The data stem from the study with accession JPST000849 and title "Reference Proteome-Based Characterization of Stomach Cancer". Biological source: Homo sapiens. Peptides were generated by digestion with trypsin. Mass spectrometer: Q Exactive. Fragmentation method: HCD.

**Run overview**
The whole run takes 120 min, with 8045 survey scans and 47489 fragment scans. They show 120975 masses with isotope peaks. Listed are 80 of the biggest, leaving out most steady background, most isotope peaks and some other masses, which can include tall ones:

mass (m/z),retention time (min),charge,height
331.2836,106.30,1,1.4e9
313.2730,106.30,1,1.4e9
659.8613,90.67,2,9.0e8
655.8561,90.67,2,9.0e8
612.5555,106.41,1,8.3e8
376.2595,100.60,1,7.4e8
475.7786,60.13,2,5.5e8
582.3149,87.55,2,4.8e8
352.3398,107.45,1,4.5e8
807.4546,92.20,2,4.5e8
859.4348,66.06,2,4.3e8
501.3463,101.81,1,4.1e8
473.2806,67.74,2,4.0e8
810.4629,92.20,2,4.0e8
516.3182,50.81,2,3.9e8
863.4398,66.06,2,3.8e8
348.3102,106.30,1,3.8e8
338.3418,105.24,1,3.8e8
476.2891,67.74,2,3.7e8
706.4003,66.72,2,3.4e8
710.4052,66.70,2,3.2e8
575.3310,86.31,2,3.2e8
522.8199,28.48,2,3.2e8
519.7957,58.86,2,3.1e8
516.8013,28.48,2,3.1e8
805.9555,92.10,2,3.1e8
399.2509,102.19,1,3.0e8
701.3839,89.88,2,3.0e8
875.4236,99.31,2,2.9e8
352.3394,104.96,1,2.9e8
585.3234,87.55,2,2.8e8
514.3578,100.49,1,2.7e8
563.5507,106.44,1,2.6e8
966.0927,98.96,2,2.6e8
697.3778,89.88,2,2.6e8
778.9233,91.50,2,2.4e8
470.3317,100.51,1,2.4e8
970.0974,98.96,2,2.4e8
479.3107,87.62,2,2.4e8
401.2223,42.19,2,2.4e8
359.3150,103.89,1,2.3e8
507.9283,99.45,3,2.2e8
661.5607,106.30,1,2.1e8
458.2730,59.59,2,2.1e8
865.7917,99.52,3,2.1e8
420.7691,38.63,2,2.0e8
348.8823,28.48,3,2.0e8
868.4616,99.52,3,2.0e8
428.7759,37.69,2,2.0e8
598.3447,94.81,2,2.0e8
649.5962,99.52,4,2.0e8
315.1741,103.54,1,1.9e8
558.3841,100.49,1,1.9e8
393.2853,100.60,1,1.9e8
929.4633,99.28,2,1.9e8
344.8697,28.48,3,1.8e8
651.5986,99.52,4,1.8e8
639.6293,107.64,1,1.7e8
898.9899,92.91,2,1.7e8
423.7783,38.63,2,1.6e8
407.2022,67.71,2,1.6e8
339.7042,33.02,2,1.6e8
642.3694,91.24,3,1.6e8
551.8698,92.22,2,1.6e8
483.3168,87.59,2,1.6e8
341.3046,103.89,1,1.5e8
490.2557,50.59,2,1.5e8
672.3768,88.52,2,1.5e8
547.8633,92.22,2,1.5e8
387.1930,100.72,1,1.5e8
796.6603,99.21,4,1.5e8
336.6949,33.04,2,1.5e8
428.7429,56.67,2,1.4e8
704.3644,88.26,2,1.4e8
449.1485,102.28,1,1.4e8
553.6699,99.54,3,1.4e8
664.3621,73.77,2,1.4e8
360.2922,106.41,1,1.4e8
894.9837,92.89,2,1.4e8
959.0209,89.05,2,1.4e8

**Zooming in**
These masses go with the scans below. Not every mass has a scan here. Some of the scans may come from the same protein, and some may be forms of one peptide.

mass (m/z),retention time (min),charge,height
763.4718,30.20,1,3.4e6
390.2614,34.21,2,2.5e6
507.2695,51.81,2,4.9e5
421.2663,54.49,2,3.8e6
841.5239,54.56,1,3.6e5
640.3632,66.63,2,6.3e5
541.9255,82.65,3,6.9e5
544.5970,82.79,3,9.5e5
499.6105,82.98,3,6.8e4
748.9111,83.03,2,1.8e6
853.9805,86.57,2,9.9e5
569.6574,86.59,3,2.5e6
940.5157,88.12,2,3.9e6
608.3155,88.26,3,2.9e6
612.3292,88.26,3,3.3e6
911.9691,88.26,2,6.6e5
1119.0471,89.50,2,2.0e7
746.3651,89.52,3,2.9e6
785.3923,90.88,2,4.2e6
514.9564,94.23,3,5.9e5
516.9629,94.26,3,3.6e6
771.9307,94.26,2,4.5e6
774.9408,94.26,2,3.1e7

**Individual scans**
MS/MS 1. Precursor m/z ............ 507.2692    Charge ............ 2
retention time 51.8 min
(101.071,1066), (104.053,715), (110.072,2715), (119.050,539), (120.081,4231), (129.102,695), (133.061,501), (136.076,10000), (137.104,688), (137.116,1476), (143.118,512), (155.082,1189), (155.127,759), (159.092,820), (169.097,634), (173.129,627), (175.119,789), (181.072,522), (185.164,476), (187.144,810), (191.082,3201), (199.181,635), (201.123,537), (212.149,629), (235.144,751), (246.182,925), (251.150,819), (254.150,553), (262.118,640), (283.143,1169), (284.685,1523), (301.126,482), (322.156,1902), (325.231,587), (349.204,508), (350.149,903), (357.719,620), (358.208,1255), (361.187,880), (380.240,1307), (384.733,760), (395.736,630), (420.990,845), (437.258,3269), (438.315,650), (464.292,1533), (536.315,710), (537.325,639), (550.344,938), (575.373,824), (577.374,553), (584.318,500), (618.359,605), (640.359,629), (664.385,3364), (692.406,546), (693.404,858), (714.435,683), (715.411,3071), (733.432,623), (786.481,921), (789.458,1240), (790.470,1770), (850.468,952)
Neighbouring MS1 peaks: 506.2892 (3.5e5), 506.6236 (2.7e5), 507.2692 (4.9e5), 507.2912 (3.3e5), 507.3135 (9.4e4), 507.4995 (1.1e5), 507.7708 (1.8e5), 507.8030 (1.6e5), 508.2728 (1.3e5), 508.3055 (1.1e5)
Best hit: YWNIGPQK(+8), near certain
From: Beta-galactosidase-1-like protein 2 (GLB1L2, Q8IW92) (or a close relative)
Annotation:
y1	155.127
y3	380.240
y4	437.258
y5	550.344
y6	664.385
y7	850.468
b2	350.149
y1-H2O	137.116
a2	322.156
imm(Q)	101.071
imm(Y)	136.076
imm(W)	159.092

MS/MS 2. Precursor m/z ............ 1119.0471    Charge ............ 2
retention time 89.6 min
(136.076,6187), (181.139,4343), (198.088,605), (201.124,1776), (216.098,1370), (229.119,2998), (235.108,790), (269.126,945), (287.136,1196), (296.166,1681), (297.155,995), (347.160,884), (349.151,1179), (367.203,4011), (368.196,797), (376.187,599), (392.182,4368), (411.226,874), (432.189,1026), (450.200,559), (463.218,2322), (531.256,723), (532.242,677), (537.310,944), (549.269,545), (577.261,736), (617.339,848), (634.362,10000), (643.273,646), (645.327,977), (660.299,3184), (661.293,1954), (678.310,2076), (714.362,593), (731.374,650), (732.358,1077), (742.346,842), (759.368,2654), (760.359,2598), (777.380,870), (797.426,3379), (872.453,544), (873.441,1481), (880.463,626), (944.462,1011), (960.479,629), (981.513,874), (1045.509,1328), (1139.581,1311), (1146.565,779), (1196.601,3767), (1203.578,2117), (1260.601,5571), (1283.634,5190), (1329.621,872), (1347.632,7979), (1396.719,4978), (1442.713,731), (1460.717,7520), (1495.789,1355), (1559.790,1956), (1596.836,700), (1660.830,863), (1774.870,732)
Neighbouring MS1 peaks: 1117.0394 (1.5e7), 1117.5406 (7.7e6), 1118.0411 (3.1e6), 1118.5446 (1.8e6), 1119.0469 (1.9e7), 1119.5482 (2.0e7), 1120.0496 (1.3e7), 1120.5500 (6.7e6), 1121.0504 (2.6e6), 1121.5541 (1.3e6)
Best hit: DLYANTVLSGGTTM(ox)YPGIADR(+6), near certain
From: Actin, cytoplasmic 2 (ACTG1, P63261) (or a close relative)
Annotation:
y1	181.139
y2	296.166
y3	367.203
y5	537.310
y6	634.362
y7	797.426
y8	944.462
y9	1045.509
y10	1146.565
y11	1203.578
y12	1260.601
y13	1347.632
y14	1460.717
y15	1559.790
y16	1660.830
y17	1774.870
b2	229.119
b3	392.182
b4	463.218
b5	577.261
b6	678.310
b7	777.380
y6-NH3	617.339
y8-CH4SO	880.463
y9-CH4SO	981.513
y11-CH4SO	1139.581
y12-CH4SO	1196.601
y13-CH4SO	1283.634
y13-H2O	1329.621
y14-CH4SO	1396.719
y14-H2O	1442.713
y15-CH4SO	1495.789
y16-CH4SO	1596.836
b6-H2O	660.299
b7-H2O	759.368
b7-NH3	760.359
b8-H2O	872.453
b8-NH3	873.441
a2	201.124
a5	549.269
int(NT-H2O)	198.088
int(NT)	216.098
int(YA)	235.108
int(ANT-H2O)	269.126
int(ANT)	287.136
int(YAN)	349.151
int(YANT)	450.200
imm(Y)	136.076

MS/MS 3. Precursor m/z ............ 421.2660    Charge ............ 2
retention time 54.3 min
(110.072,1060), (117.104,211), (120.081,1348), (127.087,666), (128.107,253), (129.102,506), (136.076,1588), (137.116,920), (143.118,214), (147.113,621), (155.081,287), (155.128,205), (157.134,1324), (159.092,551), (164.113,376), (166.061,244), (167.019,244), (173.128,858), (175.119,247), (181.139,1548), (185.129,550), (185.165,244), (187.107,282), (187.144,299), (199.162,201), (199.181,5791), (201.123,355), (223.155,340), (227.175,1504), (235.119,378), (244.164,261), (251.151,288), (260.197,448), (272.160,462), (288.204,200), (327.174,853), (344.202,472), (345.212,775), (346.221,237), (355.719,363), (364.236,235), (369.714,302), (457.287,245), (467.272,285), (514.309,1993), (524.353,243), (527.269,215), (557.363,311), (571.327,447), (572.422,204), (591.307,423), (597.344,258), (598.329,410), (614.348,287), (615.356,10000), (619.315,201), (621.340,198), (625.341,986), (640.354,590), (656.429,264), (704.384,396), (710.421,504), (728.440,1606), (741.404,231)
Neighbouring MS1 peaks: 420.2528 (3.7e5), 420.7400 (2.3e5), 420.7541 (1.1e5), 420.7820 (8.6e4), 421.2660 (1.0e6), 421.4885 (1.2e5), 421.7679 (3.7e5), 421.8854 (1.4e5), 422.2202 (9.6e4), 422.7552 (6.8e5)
Best hit: LLTGLYR(+6), near certain
From: Signal recognition particle receptor subunit beta (SRPRB, Q9Y5M8)
Annotation:
y1	181.139
y2	344.202
y3	457.287
y4	514.309
y5	615.356
y6	728.440
b2	227.175
y1-NH3	164.113
y2-NH3	327.174
y5-H2O	597.344
y5-NH3	598.329
y6-H2O++	355.719
a2	199.181
int(LTG)	272.160
imm(Y)	136.076

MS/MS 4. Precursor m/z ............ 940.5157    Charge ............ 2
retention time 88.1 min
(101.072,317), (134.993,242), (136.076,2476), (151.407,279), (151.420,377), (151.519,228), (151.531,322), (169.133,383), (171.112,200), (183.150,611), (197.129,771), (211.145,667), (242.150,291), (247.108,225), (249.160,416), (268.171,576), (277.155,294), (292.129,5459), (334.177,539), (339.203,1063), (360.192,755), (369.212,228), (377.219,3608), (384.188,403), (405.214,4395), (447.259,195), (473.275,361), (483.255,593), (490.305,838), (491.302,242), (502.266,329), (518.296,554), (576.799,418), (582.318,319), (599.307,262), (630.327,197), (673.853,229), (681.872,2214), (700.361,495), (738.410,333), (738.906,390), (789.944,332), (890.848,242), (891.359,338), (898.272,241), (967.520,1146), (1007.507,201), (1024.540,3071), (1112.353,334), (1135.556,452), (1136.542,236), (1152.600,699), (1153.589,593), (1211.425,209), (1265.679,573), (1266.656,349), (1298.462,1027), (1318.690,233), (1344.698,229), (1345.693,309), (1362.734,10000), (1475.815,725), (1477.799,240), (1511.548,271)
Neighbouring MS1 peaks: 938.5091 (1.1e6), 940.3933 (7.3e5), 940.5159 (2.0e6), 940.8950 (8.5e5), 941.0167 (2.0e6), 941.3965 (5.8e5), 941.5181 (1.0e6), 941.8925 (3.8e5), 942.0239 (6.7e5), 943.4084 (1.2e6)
Best hit: AGYIIPLQGPGLTTTESR(+6), near certain
From: Lysosomal alpha-glucosidase (GAA, P10253)
Annotation:
y2	268.171
y5	599.307
y6	700.361
y9	967.520
y10	1024.540
y11	1152.600
y11++	576.799
y12	1265.679
y13	1362.734
y13++	681.872
y14	1475.815
y14++	738.410
b3	292.129
b4	405.214
b5	518.296
y10-NH3	1007.507
y11-NH3	1135.556
y13-NH3	1345.693
a2	101.072
a4	377.219
a5	490.305
int(GL)	171.112
int(IP-CO)	183.150
int(IP)	211.145
int(LQ)	242.150
int(YI-CO)	249.160
int(YI)	277.155
int(GYI)	334.177
int(PLQ)	339.203
int(PGLT)	369.212
int(GYII)	447.259
imm(Y)	136.076
y14++ isotope	738.906

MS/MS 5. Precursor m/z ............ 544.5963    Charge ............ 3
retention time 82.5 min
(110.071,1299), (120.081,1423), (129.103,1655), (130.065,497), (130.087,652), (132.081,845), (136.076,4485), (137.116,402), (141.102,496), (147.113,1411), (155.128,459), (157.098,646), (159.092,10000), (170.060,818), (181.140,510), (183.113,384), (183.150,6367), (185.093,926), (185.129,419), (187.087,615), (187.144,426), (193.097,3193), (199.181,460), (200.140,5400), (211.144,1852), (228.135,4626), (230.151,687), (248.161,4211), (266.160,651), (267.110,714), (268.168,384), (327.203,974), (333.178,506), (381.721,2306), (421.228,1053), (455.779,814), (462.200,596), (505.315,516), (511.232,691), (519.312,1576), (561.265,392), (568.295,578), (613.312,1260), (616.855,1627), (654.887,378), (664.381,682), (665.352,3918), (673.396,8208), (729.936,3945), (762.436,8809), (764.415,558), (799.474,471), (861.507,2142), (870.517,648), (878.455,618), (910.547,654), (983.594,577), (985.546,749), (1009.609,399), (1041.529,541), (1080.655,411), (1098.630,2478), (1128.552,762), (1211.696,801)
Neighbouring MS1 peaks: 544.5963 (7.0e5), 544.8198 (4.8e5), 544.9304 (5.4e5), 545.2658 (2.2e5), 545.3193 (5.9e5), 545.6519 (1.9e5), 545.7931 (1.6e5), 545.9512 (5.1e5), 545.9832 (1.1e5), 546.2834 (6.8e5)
Best hit: GYWPSYNVPFHEK(+8), near certain
From: Phospholipase B-like 1 (PLBD1, Q6P4A8)
Annotation:
y1	155.128
y3	421.228
y4	568.295
y5	665.352
y5++	333.178
y6	764.415
y7	878.455
y8	1041.529
y9	1128.552
y10++	613.312
y1-H2O	137.116
y2-H2O	266.160
a2	193.097
int(PSYN)	462.200
int(PFHE)	511.232
int(PSYNV)	561.265
imm(H)	110.071
imm(F)	120.081
imm(Y)	136.076
imm(W)	159.092

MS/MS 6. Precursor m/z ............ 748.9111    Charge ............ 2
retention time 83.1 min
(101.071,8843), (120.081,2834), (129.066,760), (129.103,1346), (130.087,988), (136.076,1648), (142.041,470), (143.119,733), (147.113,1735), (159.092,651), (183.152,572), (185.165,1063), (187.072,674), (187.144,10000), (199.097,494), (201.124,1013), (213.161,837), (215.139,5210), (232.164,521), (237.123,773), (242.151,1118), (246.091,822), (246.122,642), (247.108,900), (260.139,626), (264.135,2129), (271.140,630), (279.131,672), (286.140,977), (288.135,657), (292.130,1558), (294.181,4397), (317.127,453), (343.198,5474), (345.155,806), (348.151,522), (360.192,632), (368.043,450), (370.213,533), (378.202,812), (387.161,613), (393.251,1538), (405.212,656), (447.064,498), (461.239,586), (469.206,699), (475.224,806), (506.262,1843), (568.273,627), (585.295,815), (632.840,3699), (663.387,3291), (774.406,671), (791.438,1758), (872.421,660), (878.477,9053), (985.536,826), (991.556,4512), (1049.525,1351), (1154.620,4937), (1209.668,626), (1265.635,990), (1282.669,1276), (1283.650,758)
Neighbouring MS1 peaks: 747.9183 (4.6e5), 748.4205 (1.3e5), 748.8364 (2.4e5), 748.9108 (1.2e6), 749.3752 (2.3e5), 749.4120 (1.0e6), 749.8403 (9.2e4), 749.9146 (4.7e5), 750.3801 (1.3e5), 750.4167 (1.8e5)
Best hit: TLQYLSQGNVVFK, near certain
From: Small ribosomal subunit protein mS25 (MRPS25, P82663)
Annotation:
y1	147.113
y2	294.181
y3	393.251
y6	663.387
y7	791.438
y8	878.477
y9	991.556
y10	1154.620
y11	1282.669
b2	215.139
b3	343.198
b4	506.262
y1-H2O	129.103
y1-NH3	130.087
y11-H2O++	632.840
a2	187.144
int(LS)	201.124
int(LQ)	242.151
int(QY-CO)	264.135
int(GNV)	271.140
int(QY)	292.130
int(SQGN)	387.161
int(LQY)	405.212
imm(Q)	101.071
imm(F)	120.081
imm(Y)	136.076

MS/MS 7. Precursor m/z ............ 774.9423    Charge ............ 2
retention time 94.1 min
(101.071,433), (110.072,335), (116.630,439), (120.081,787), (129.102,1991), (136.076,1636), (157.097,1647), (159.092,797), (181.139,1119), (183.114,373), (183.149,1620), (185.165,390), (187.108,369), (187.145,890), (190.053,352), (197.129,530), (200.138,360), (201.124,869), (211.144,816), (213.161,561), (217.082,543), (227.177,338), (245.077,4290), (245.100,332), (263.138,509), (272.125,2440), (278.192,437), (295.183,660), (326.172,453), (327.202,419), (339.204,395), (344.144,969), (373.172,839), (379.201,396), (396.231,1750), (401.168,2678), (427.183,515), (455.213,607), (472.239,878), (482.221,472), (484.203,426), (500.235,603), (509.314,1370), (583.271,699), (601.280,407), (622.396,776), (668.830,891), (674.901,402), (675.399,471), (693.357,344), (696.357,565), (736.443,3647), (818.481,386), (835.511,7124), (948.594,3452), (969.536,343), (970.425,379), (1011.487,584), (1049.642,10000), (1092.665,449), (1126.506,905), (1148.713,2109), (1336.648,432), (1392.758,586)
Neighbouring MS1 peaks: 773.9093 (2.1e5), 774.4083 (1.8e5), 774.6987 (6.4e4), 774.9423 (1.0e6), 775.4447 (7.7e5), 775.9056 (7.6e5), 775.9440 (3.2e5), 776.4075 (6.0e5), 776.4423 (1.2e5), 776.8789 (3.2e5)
Best hit: GVDEVTIVNILTNR(+6), near certain
From: Annexin A2 (ANXA2, P07355)
Annotation:
y1	181.139
y2	295.183
y3	396.231
y4	509.314
y5	622.396
y6	736.443
y7	835.511
y8	948.594
y9	1049.642
y10	1148.713
b2	157.097
b3	272.125
b4	401.168
b5	500.235
b6	601.280
y3-NH3	379.201
y7-NH3	818.481
b5-H2O	482.221
b6-H2O	583.271
b7-H2O	696.357
a2	129.102
a4	373.172
a5	472.239
int(VT-H2O)	183.114
int(IV-CO)	185.165
int(VT)	201.124
int(IV)	213.161
int(DE-CO)	217.082
int(IL)	227.177
int(DE)	245.077
int(IVN)	327.202
int(VDE)	344.144

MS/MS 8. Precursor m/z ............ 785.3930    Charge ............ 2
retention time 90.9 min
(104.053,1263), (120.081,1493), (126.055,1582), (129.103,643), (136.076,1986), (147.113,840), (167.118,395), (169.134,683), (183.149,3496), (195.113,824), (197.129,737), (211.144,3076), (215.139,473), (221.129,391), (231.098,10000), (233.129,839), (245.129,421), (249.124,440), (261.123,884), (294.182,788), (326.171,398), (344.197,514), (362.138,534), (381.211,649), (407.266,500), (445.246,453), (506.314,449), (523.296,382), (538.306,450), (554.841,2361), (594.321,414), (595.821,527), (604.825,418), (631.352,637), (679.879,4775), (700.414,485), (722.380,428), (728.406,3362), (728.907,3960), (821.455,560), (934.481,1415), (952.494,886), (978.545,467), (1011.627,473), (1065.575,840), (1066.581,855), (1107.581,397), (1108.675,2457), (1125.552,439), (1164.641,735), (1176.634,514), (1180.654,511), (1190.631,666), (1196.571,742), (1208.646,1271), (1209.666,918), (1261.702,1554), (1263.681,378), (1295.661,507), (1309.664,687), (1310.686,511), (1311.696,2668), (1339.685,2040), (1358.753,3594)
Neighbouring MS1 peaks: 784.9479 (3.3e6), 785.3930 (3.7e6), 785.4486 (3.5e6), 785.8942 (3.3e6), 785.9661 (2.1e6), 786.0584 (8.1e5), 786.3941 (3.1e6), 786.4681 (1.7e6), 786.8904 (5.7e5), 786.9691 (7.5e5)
Best hit: YPLAVRPFYTMPD, near certain
From: Aspartate--tRNA ligase, cytoplasmic (DARS1, P14868)
Annotation:
y2	231.098
y3	362.138
y10	1196.571
y11	1309.664
b2	261.123
b4	445.246
b6	700.414
b10	1208.646
b10++	604.825
b11	1339.685
b10-H2O	1190.631
b10-H2O++	595.821
a2	233.129
a10	1180.654
a11	1311.696
imm(M)	104.053
imm(F)	120.081
imm(Y)	136.076

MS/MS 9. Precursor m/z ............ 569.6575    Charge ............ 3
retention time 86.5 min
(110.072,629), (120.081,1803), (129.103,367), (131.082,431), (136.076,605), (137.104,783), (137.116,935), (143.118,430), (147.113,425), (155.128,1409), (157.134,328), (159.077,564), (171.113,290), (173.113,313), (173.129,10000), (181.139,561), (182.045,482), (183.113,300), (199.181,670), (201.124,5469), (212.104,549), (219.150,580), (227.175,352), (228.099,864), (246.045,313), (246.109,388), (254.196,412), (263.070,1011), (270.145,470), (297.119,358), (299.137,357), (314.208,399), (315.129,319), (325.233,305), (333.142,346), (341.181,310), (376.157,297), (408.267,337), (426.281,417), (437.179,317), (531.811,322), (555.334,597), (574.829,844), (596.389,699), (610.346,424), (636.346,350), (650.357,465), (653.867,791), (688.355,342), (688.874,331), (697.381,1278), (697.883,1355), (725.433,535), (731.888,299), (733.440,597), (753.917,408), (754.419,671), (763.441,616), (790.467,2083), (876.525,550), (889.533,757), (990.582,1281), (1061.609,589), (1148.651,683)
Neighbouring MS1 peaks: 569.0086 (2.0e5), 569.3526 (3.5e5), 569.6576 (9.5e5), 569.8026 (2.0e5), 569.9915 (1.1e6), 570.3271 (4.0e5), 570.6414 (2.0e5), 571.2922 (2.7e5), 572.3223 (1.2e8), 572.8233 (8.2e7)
Best hit: SLLSSASATVGHGLTAVK(+8), near certain
From: Protein NOXP20 (FAM114A1, Q8IWE2)
Annotation:
y1	155.128
y2	254.196
y3	325.233
y4	426.281
y6	596.389
y7	733.440
y8	790.467
y9	889.533
y10	990.582
y11	1061.609
y12	1148.651
y12++	574.829
y13++	610.346
y14++	653.867
y15++	697.381
y16++	753.917
b2	201.124
b3	314.208
y1-H2O	137.116
y4-H2O	408.267
y15-NH3++	688.874
b2-H2O	183.113
a2	173.129
int(SA-CO)	131.082
int(GL-CO)	143.118
int(SA)	159.077
int(GL)	171.113
int(LL-CO)	199.181
int(LL)	227.175
int(SSA-H2O)	228.099
int(SSA)	246.109
int(SSAS)	333.142
imm(H)	110.072
y15++ isotope	697.883
y16++ isotope	754.419

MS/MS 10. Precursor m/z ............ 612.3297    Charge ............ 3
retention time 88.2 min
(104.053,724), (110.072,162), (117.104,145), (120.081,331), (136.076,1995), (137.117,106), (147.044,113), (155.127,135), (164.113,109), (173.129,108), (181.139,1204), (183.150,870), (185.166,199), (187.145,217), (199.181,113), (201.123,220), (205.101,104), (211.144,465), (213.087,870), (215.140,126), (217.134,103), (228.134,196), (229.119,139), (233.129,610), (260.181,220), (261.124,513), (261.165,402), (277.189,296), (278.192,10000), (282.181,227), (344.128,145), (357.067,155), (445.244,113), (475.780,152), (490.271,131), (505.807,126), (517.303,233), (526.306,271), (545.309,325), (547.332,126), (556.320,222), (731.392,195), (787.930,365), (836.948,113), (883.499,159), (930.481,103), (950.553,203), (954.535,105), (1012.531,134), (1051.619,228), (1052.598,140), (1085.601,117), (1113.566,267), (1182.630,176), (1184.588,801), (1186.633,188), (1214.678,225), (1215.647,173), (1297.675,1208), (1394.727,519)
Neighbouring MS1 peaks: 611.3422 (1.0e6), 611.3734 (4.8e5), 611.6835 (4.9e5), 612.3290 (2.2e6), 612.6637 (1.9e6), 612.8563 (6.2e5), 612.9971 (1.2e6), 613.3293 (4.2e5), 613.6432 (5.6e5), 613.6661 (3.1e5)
Best hit: YPLAVR(+6)PFYTMPDPR(+6), near certain
From: Aspartate--tRNA ligase, cytoplasmic (DARS1, P14868)
Annotation:
y1	181.139
y2	278.192
y4	490.271
y12++	731.392
y13++	787.930
b2	261.124
b4	445.244
b8	950.553
b8++	475.780
b10	1214.678
y1-NH3	164.113
y2-H2O	260.181
y2-NH3	261.165
b5-H2O	526.306
a2	233.129
int(PL-CO)	183.150
int(PL)	211.144
int(PD)	213.087
int(PLA)	282.181
int(MPD)	344.128
imm(M)	104.053
imm(F)	120.081
imm(Y)	136.076

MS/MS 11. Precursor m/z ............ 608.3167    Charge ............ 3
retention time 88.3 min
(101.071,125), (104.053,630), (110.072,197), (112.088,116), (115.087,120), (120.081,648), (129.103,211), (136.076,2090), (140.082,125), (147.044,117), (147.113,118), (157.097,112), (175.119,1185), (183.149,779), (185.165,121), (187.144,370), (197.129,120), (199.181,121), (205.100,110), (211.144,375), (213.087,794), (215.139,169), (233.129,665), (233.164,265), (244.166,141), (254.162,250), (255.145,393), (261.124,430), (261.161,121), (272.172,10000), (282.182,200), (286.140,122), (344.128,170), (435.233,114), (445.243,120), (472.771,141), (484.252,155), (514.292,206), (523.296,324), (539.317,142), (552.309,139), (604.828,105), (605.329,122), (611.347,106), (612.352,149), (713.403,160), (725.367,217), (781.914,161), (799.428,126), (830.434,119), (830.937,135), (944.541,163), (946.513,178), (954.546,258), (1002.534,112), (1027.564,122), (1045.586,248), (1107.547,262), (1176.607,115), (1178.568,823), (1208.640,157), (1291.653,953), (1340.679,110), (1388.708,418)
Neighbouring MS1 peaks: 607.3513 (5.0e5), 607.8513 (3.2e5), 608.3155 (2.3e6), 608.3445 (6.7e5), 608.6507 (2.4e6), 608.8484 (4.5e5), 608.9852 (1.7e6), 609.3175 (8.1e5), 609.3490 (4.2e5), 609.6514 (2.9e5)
Relative to scan 10, the neutral mass is about 12.04 Da lighter. Recurring here: that scan's b2 and b4. Moved by the same mass, divided by the ion's charge: that scan's y12++ to 725.367, y13++ to 781.914.
Best hit: YPLAVRPFYTMPDPR, very likely
From: Aspartate--tRNA ligase, cytoplasmic (DARS1, P14868)
Annotation:
y1	175.119
y2	272.172
y4	484.252
y12++	725.367
y13++	781.914
y14++	830.434
b2	261.124
b4	445.243
b8	944.541
b8++	472.771
b10	1208.640
b10++	604.828
y2-H2O	254.162
y2-NH3	255.145
a2	233.129
int(PL-CO)	183.149
int(PL)	211.144
int(PD)	213.087
int(PLA)	282.182
int(MPD)	344.128
imm(M)	104.053
imm(R-NH3)	112.088
imm(F)	120.081
imm(Y)	136.076
b10++ isotope	605.329
y14++ isotope	830.937

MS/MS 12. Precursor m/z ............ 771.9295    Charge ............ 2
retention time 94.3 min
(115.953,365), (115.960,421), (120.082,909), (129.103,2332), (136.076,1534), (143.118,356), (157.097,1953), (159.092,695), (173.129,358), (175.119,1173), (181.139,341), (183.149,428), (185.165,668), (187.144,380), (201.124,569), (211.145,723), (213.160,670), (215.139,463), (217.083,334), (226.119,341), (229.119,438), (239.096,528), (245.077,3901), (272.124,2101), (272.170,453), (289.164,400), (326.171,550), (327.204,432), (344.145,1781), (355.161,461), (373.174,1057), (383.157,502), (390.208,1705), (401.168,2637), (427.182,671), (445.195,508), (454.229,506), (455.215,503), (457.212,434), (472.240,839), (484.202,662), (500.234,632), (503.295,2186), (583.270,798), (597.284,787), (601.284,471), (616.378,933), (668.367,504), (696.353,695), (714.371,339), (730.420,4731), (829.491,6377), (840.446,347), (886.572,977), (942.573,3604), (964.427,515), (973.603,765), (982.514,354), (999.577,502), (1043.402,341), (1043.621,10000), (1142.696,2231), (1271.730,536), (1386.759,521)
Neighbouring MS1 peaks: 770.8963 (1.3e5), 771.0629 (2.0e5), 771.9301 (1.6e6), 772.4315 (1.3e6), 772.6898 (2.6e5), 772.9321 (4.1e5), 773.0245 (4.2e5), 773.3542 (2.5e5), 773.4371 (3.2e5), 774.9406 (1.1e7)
Relative to scan 7, the neutral mass is about 6.03 Da lighter. Shared peaks include scan 7's b2, b3, b4, b5 and b6. Shifted by that mass: scan 7's y1 to 175.119, y2 to 289.164, y3 to 390.208, y4 to 503.295, y5 to 616.378.
Best hit: GVDEVTIVNILTNR, near certain
From: Annexin A2 (ANXA2, P07355)
Annotation:
y1	175.119
y2	289.164
y3	390.208
y4	503.295
y5	616.378
y6	730.420
y7	829.491
y8	942.573
y9	1043.621
y10	1142.696
y11	1271.730
y12	1386.759
b2	157.097
b3	272.124
b4	401.168
b5	500.234
b6	601.284
b7	714.371
b4-H2O	383.157
b6-H2O	583.270
b7-H2O	696.353
a2	129.103
a4	373.174
a5	472.240
int(VT-CO)	173.129
int(IV-CO)	185.165
int(TI-CO)	187.144
int(VT)	201.124
int(IV)	213.160
int(TI)	215.139
int(DE-CO)	217.083
int(EV)	229.119
int(DE)	245.077
int(IVN)	327.204
int(VDE)	344.145
int(DEVT)	445.195

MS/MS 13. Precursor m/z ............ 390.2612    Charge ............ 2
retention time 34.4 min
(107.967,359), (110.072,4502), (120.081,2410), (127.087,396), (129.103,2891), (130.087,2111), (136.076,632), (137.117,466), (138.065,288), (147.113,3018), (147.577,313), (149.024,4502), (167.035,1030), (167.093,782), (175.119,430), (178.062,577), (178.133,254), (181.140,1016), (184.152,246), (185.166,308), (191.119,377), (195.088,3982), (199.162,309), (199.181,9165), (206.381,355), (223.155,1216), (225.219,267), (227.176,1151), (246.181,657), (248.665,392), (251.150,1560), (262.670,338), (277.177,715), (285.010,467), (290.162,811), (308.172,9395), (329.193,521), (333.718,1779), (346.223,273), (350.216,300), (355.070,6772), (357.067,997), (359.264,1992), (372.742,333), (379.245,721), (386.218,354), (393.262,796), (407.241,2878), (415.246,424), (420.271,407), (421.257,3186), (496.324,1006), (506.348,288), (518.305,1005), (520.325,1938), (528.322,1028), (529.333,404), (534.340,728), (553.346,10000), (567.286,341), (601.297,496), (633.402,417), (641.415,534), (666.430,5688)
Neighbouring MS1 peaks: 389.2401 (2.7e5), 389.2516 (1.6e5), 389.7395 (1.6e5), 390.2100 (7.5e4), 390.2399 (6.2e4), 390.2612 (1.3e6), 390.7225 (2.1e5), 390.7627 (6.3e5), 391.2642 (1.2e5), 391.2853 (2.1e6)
Best hit: LLGHLVK, near certain
From: Aspartate--tRNA ligase, cytoplasmic (DARS1, P14868)
Annotation:
y1	147.113
y2	246.181
y3	359.264
y4	496.324
y4++	248.665
y5	553.346
y5++	277.177
y6	666.430
y6++	333.718
b2	227.176
b4	421.257
b5	534.340
y1-H2O	129.103
y1-NH3	130.087
a2	199.181
a4	393.262
a5	506.348
int(GH-CO)	167.093
int(GH)	195.088
int(HL-CO)	223.155
int(HL)	251.150
int(LGH)	308.172
int(HLV)	350.216
int(GHLV)	407.241
imm(H)	110.072

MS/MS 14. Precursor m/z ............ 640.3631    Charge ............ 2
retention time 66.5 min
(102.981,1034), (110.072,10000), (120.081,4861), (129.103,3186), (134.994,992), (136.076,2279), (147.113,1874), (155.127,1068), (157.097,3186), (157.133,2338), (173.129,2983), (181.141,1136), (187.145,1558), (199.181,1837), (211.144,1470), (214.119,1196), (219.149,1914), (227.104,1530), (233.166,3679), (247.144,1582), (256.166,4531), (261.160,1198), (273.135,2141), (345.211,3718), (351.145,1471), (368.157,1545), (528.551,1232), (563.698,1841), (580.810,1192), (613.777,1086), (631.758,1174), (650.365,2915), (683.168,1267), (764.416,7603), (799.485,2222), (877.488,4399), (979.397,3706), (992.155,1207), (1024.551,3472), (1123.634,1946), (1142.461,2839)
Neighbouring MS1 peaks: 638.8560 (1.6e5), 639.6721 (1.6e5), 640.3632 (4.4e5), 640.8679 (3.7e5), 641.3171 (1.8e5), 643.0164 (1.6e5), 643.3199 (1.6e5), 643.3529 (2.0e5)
Best hit: GVVFINGQNLGR(+6), near certain
From: Beta-galactosidase-1-like protein 2 (GLB1L2, Q8IW92)
Annotation:
y1	181.141
y6	650.365
y7	764.416
y8	877.488
y9	1024.551
y10	1123.634
b2	157.097
b3	256.166
a2	129.103
imm(F)	120.081

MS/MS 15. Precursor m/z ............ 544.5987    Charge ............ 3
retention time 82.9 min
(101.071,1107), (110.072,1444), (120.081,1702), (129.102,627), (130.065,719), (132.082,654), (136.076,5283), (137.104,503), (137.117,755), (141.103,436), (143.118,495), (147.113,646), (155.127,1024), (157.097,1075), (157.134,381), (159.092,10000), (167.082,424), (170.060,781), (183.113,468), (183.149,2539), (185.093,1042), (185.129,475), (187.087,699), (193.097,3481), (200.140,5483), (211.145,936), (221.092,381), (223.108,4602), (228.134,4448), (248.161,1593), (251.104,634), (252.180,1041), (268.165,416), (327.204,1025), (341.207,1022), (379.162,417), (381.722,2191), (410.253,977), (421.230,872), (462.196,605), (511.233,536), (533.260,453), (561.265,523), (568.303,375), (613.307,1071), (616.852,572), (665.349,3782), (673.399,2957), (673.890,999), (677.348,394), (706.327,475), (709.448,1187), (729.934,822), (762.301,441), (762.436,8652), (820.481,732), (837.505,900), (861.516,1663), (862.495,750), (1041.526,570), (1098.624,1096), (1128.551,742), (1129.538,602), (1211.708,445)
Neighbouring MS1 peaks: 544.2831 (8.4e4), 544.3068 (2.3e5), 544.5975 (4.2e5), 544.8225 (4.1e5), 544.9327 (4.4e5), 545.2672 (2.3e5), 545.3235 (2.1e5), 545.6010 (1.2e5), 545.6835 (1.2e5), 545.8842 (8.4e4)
The same precursor as scan 5 and at about the same time. Recurring here: scan 5's y1, y3, y4, y5, y8, y9 and y10++.
Best hit: GYWPSYNVPFHEK(+8), likely
From: Phospholipase B-like 1 (PLBD1, Q6P4A8), if the peptide is right
Annotation:
y1	155.127
y3	421.230
y4	568.303
y5	665.349
y8	1041.526
y9	1128.551
y10++	613.307
b2	221.092
y1-H2O	137.117
a2	193.097
int(PSYN)	462.196
int(PFHE)	511.233
int(PSYNV)	561.265
imm(H)	110.072
imm(F)	120.081
imm(Y)	136.076
imm(W)	159.092

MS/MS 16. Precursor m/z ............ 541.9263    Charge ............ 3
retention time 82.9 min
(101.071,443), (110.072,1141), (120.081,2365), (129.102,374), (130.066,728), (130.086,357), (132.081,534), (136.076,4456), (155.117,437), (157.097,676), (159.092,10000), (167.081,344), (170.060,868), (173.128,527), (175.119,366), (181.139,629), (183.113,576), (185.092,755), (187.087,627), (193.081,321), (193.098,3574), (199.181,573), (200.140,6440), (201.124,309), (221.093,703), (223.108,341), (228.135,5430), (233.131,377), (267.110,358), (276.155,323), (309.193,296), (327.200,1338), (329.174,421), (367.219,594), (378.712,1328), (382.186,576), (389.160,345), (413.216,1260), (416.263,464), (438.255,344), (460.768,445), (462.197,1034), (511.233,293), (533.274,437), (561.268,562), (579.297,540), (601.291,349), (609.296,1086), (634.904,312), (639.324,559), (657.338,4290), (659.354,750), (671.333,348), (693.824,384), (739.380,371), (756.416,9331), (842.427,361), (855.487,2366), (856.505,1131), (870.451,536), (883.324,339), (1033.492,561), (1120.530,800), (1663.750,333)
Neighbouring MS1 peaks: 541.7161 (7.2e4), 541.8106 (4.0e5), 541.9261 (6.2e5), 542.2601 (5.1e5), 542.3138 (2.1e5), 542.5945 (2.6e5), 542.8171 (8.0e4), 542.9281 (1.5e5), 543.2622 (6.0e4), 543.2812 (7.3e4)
Relative to scan 5, the neutral mass is about 8.01 Da lighter. Shifted by that mass, divided by the ion's charge: scan 5's y3 to 413.216, y5 to 657.338, y5++ to 329.174, y6 to 756.416, y7 to 870.451.
Best hit: GYWPSYNVPFHEK, near certain
From: Phospholipase B-like 1 (PLBD1, Q6P4A8)
Annotation:
y2	276.155
y3	413.216
y5	657.338
y5++	329.174
y6	756.416
y6++	378.712
y7	870.451
y8	1033.492
y9	1120.530
y10++	609.296
b2	221.093
y1-H2O	129.102
y1-NH3	130.086
y2-NH3++	130.066
y5-H2O	639.324
y6-NH3	739.380
y11-NH3++	693.824
b3-H2O	389.160
a2	193.098
int(PS-CO)	157.097
int(PS-H2O)	167.081
int(PS)	185.092
int(HE)	267.110
int(PFH)	382.186
int(PSYN)	462.197
int(PFHE)	511.233
int(PSYNV)	561.268
imm(H)	110.072
imm(F)	120.081
imm(Y)	136.076
imm(W)	159.092

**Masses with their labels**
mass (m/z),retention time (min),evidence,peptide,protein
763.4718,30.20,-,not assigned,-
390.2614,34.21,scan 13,LLGHLVK,DARS1
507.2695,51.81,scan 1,YWNIGPQK(+8),GLB1L2 (or a close relative)
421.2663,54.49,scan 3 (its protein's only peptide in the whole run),LLTGLYR(+6),SRPRB (rests on one peptide)
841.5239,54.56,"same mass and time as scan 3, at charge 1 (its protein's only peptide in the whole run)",LLTGLYR(+6),SRPRB (rests on one peptide)
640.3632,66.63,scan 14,GVVFINGQNLGR(+6),GLB1L2
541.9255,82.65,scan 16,GYWPSYNVPFHEK,PLBD1
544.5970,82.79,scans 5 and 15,GYWPSYNVPFHEK(+8),PLBD1
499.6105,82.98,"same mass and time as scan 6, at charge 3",TLQYLSQGNVVFK,MRPS25
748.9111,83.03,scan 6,TLQYLSQGNVVFK,MRPS25
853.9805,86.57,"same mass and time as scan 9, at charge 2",SLLSSASATVGHGLTAVK(+8),FAM114A1
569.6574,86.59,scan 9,SLLSSASATVGHGLTAVK(+8),FAM114A1
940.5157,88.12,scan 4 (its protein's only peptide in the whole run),AGYIIPLQGPGLTTTESR(+6),GAA (rests on one peptide)
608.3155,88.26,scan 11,YPLAVRPFYTMPDPR,DARS1
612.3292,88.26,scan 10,YPLAVR(+6)PFYTMPDPR(+6),DARS1
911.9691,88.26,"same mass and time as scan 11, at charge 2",YPLAVRPFYTMPDPR,DARS1
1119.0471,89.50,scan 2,DLYANTVLSGGTTM(ox)YPGIADR(+6),ACTG1 (or a close relative)
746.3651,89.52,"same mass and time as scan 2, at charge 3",DLYANTVLSGGTTM(ox)YPGIADR(+6),ACTG1 (or a close relative)
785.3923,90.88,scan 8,YPLAVRPFYTMPD,DARS1
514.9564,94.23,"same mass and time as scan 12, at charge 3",GVDEVTIVNILTNR,ANXA2
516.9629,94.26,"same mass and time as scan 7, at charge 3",GVDEVTIVNILTNR(+6),ANXA2
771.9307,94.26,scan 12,GVDEVTIVNILTNR,ANXA2
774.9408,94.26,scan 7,GVDEVTIVNILTNR(+6),ANXA2

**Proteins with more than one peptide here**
- Scans 1 and 14: 2 peptides of Beta-galactosidase-1-like protein 2 (GLB1L2, Q8IW92). These scans cover residues 574-593 of its 636 residues. 1 of the peptides could also come from a close relative.
- Scans 8, 10, 11 and 13: 3 peptides of Aspartate--tRNA ligase, cytoplasmic (DARS1, P14868). These scans cover residues 375-381 and 394-408 of its 501 residues.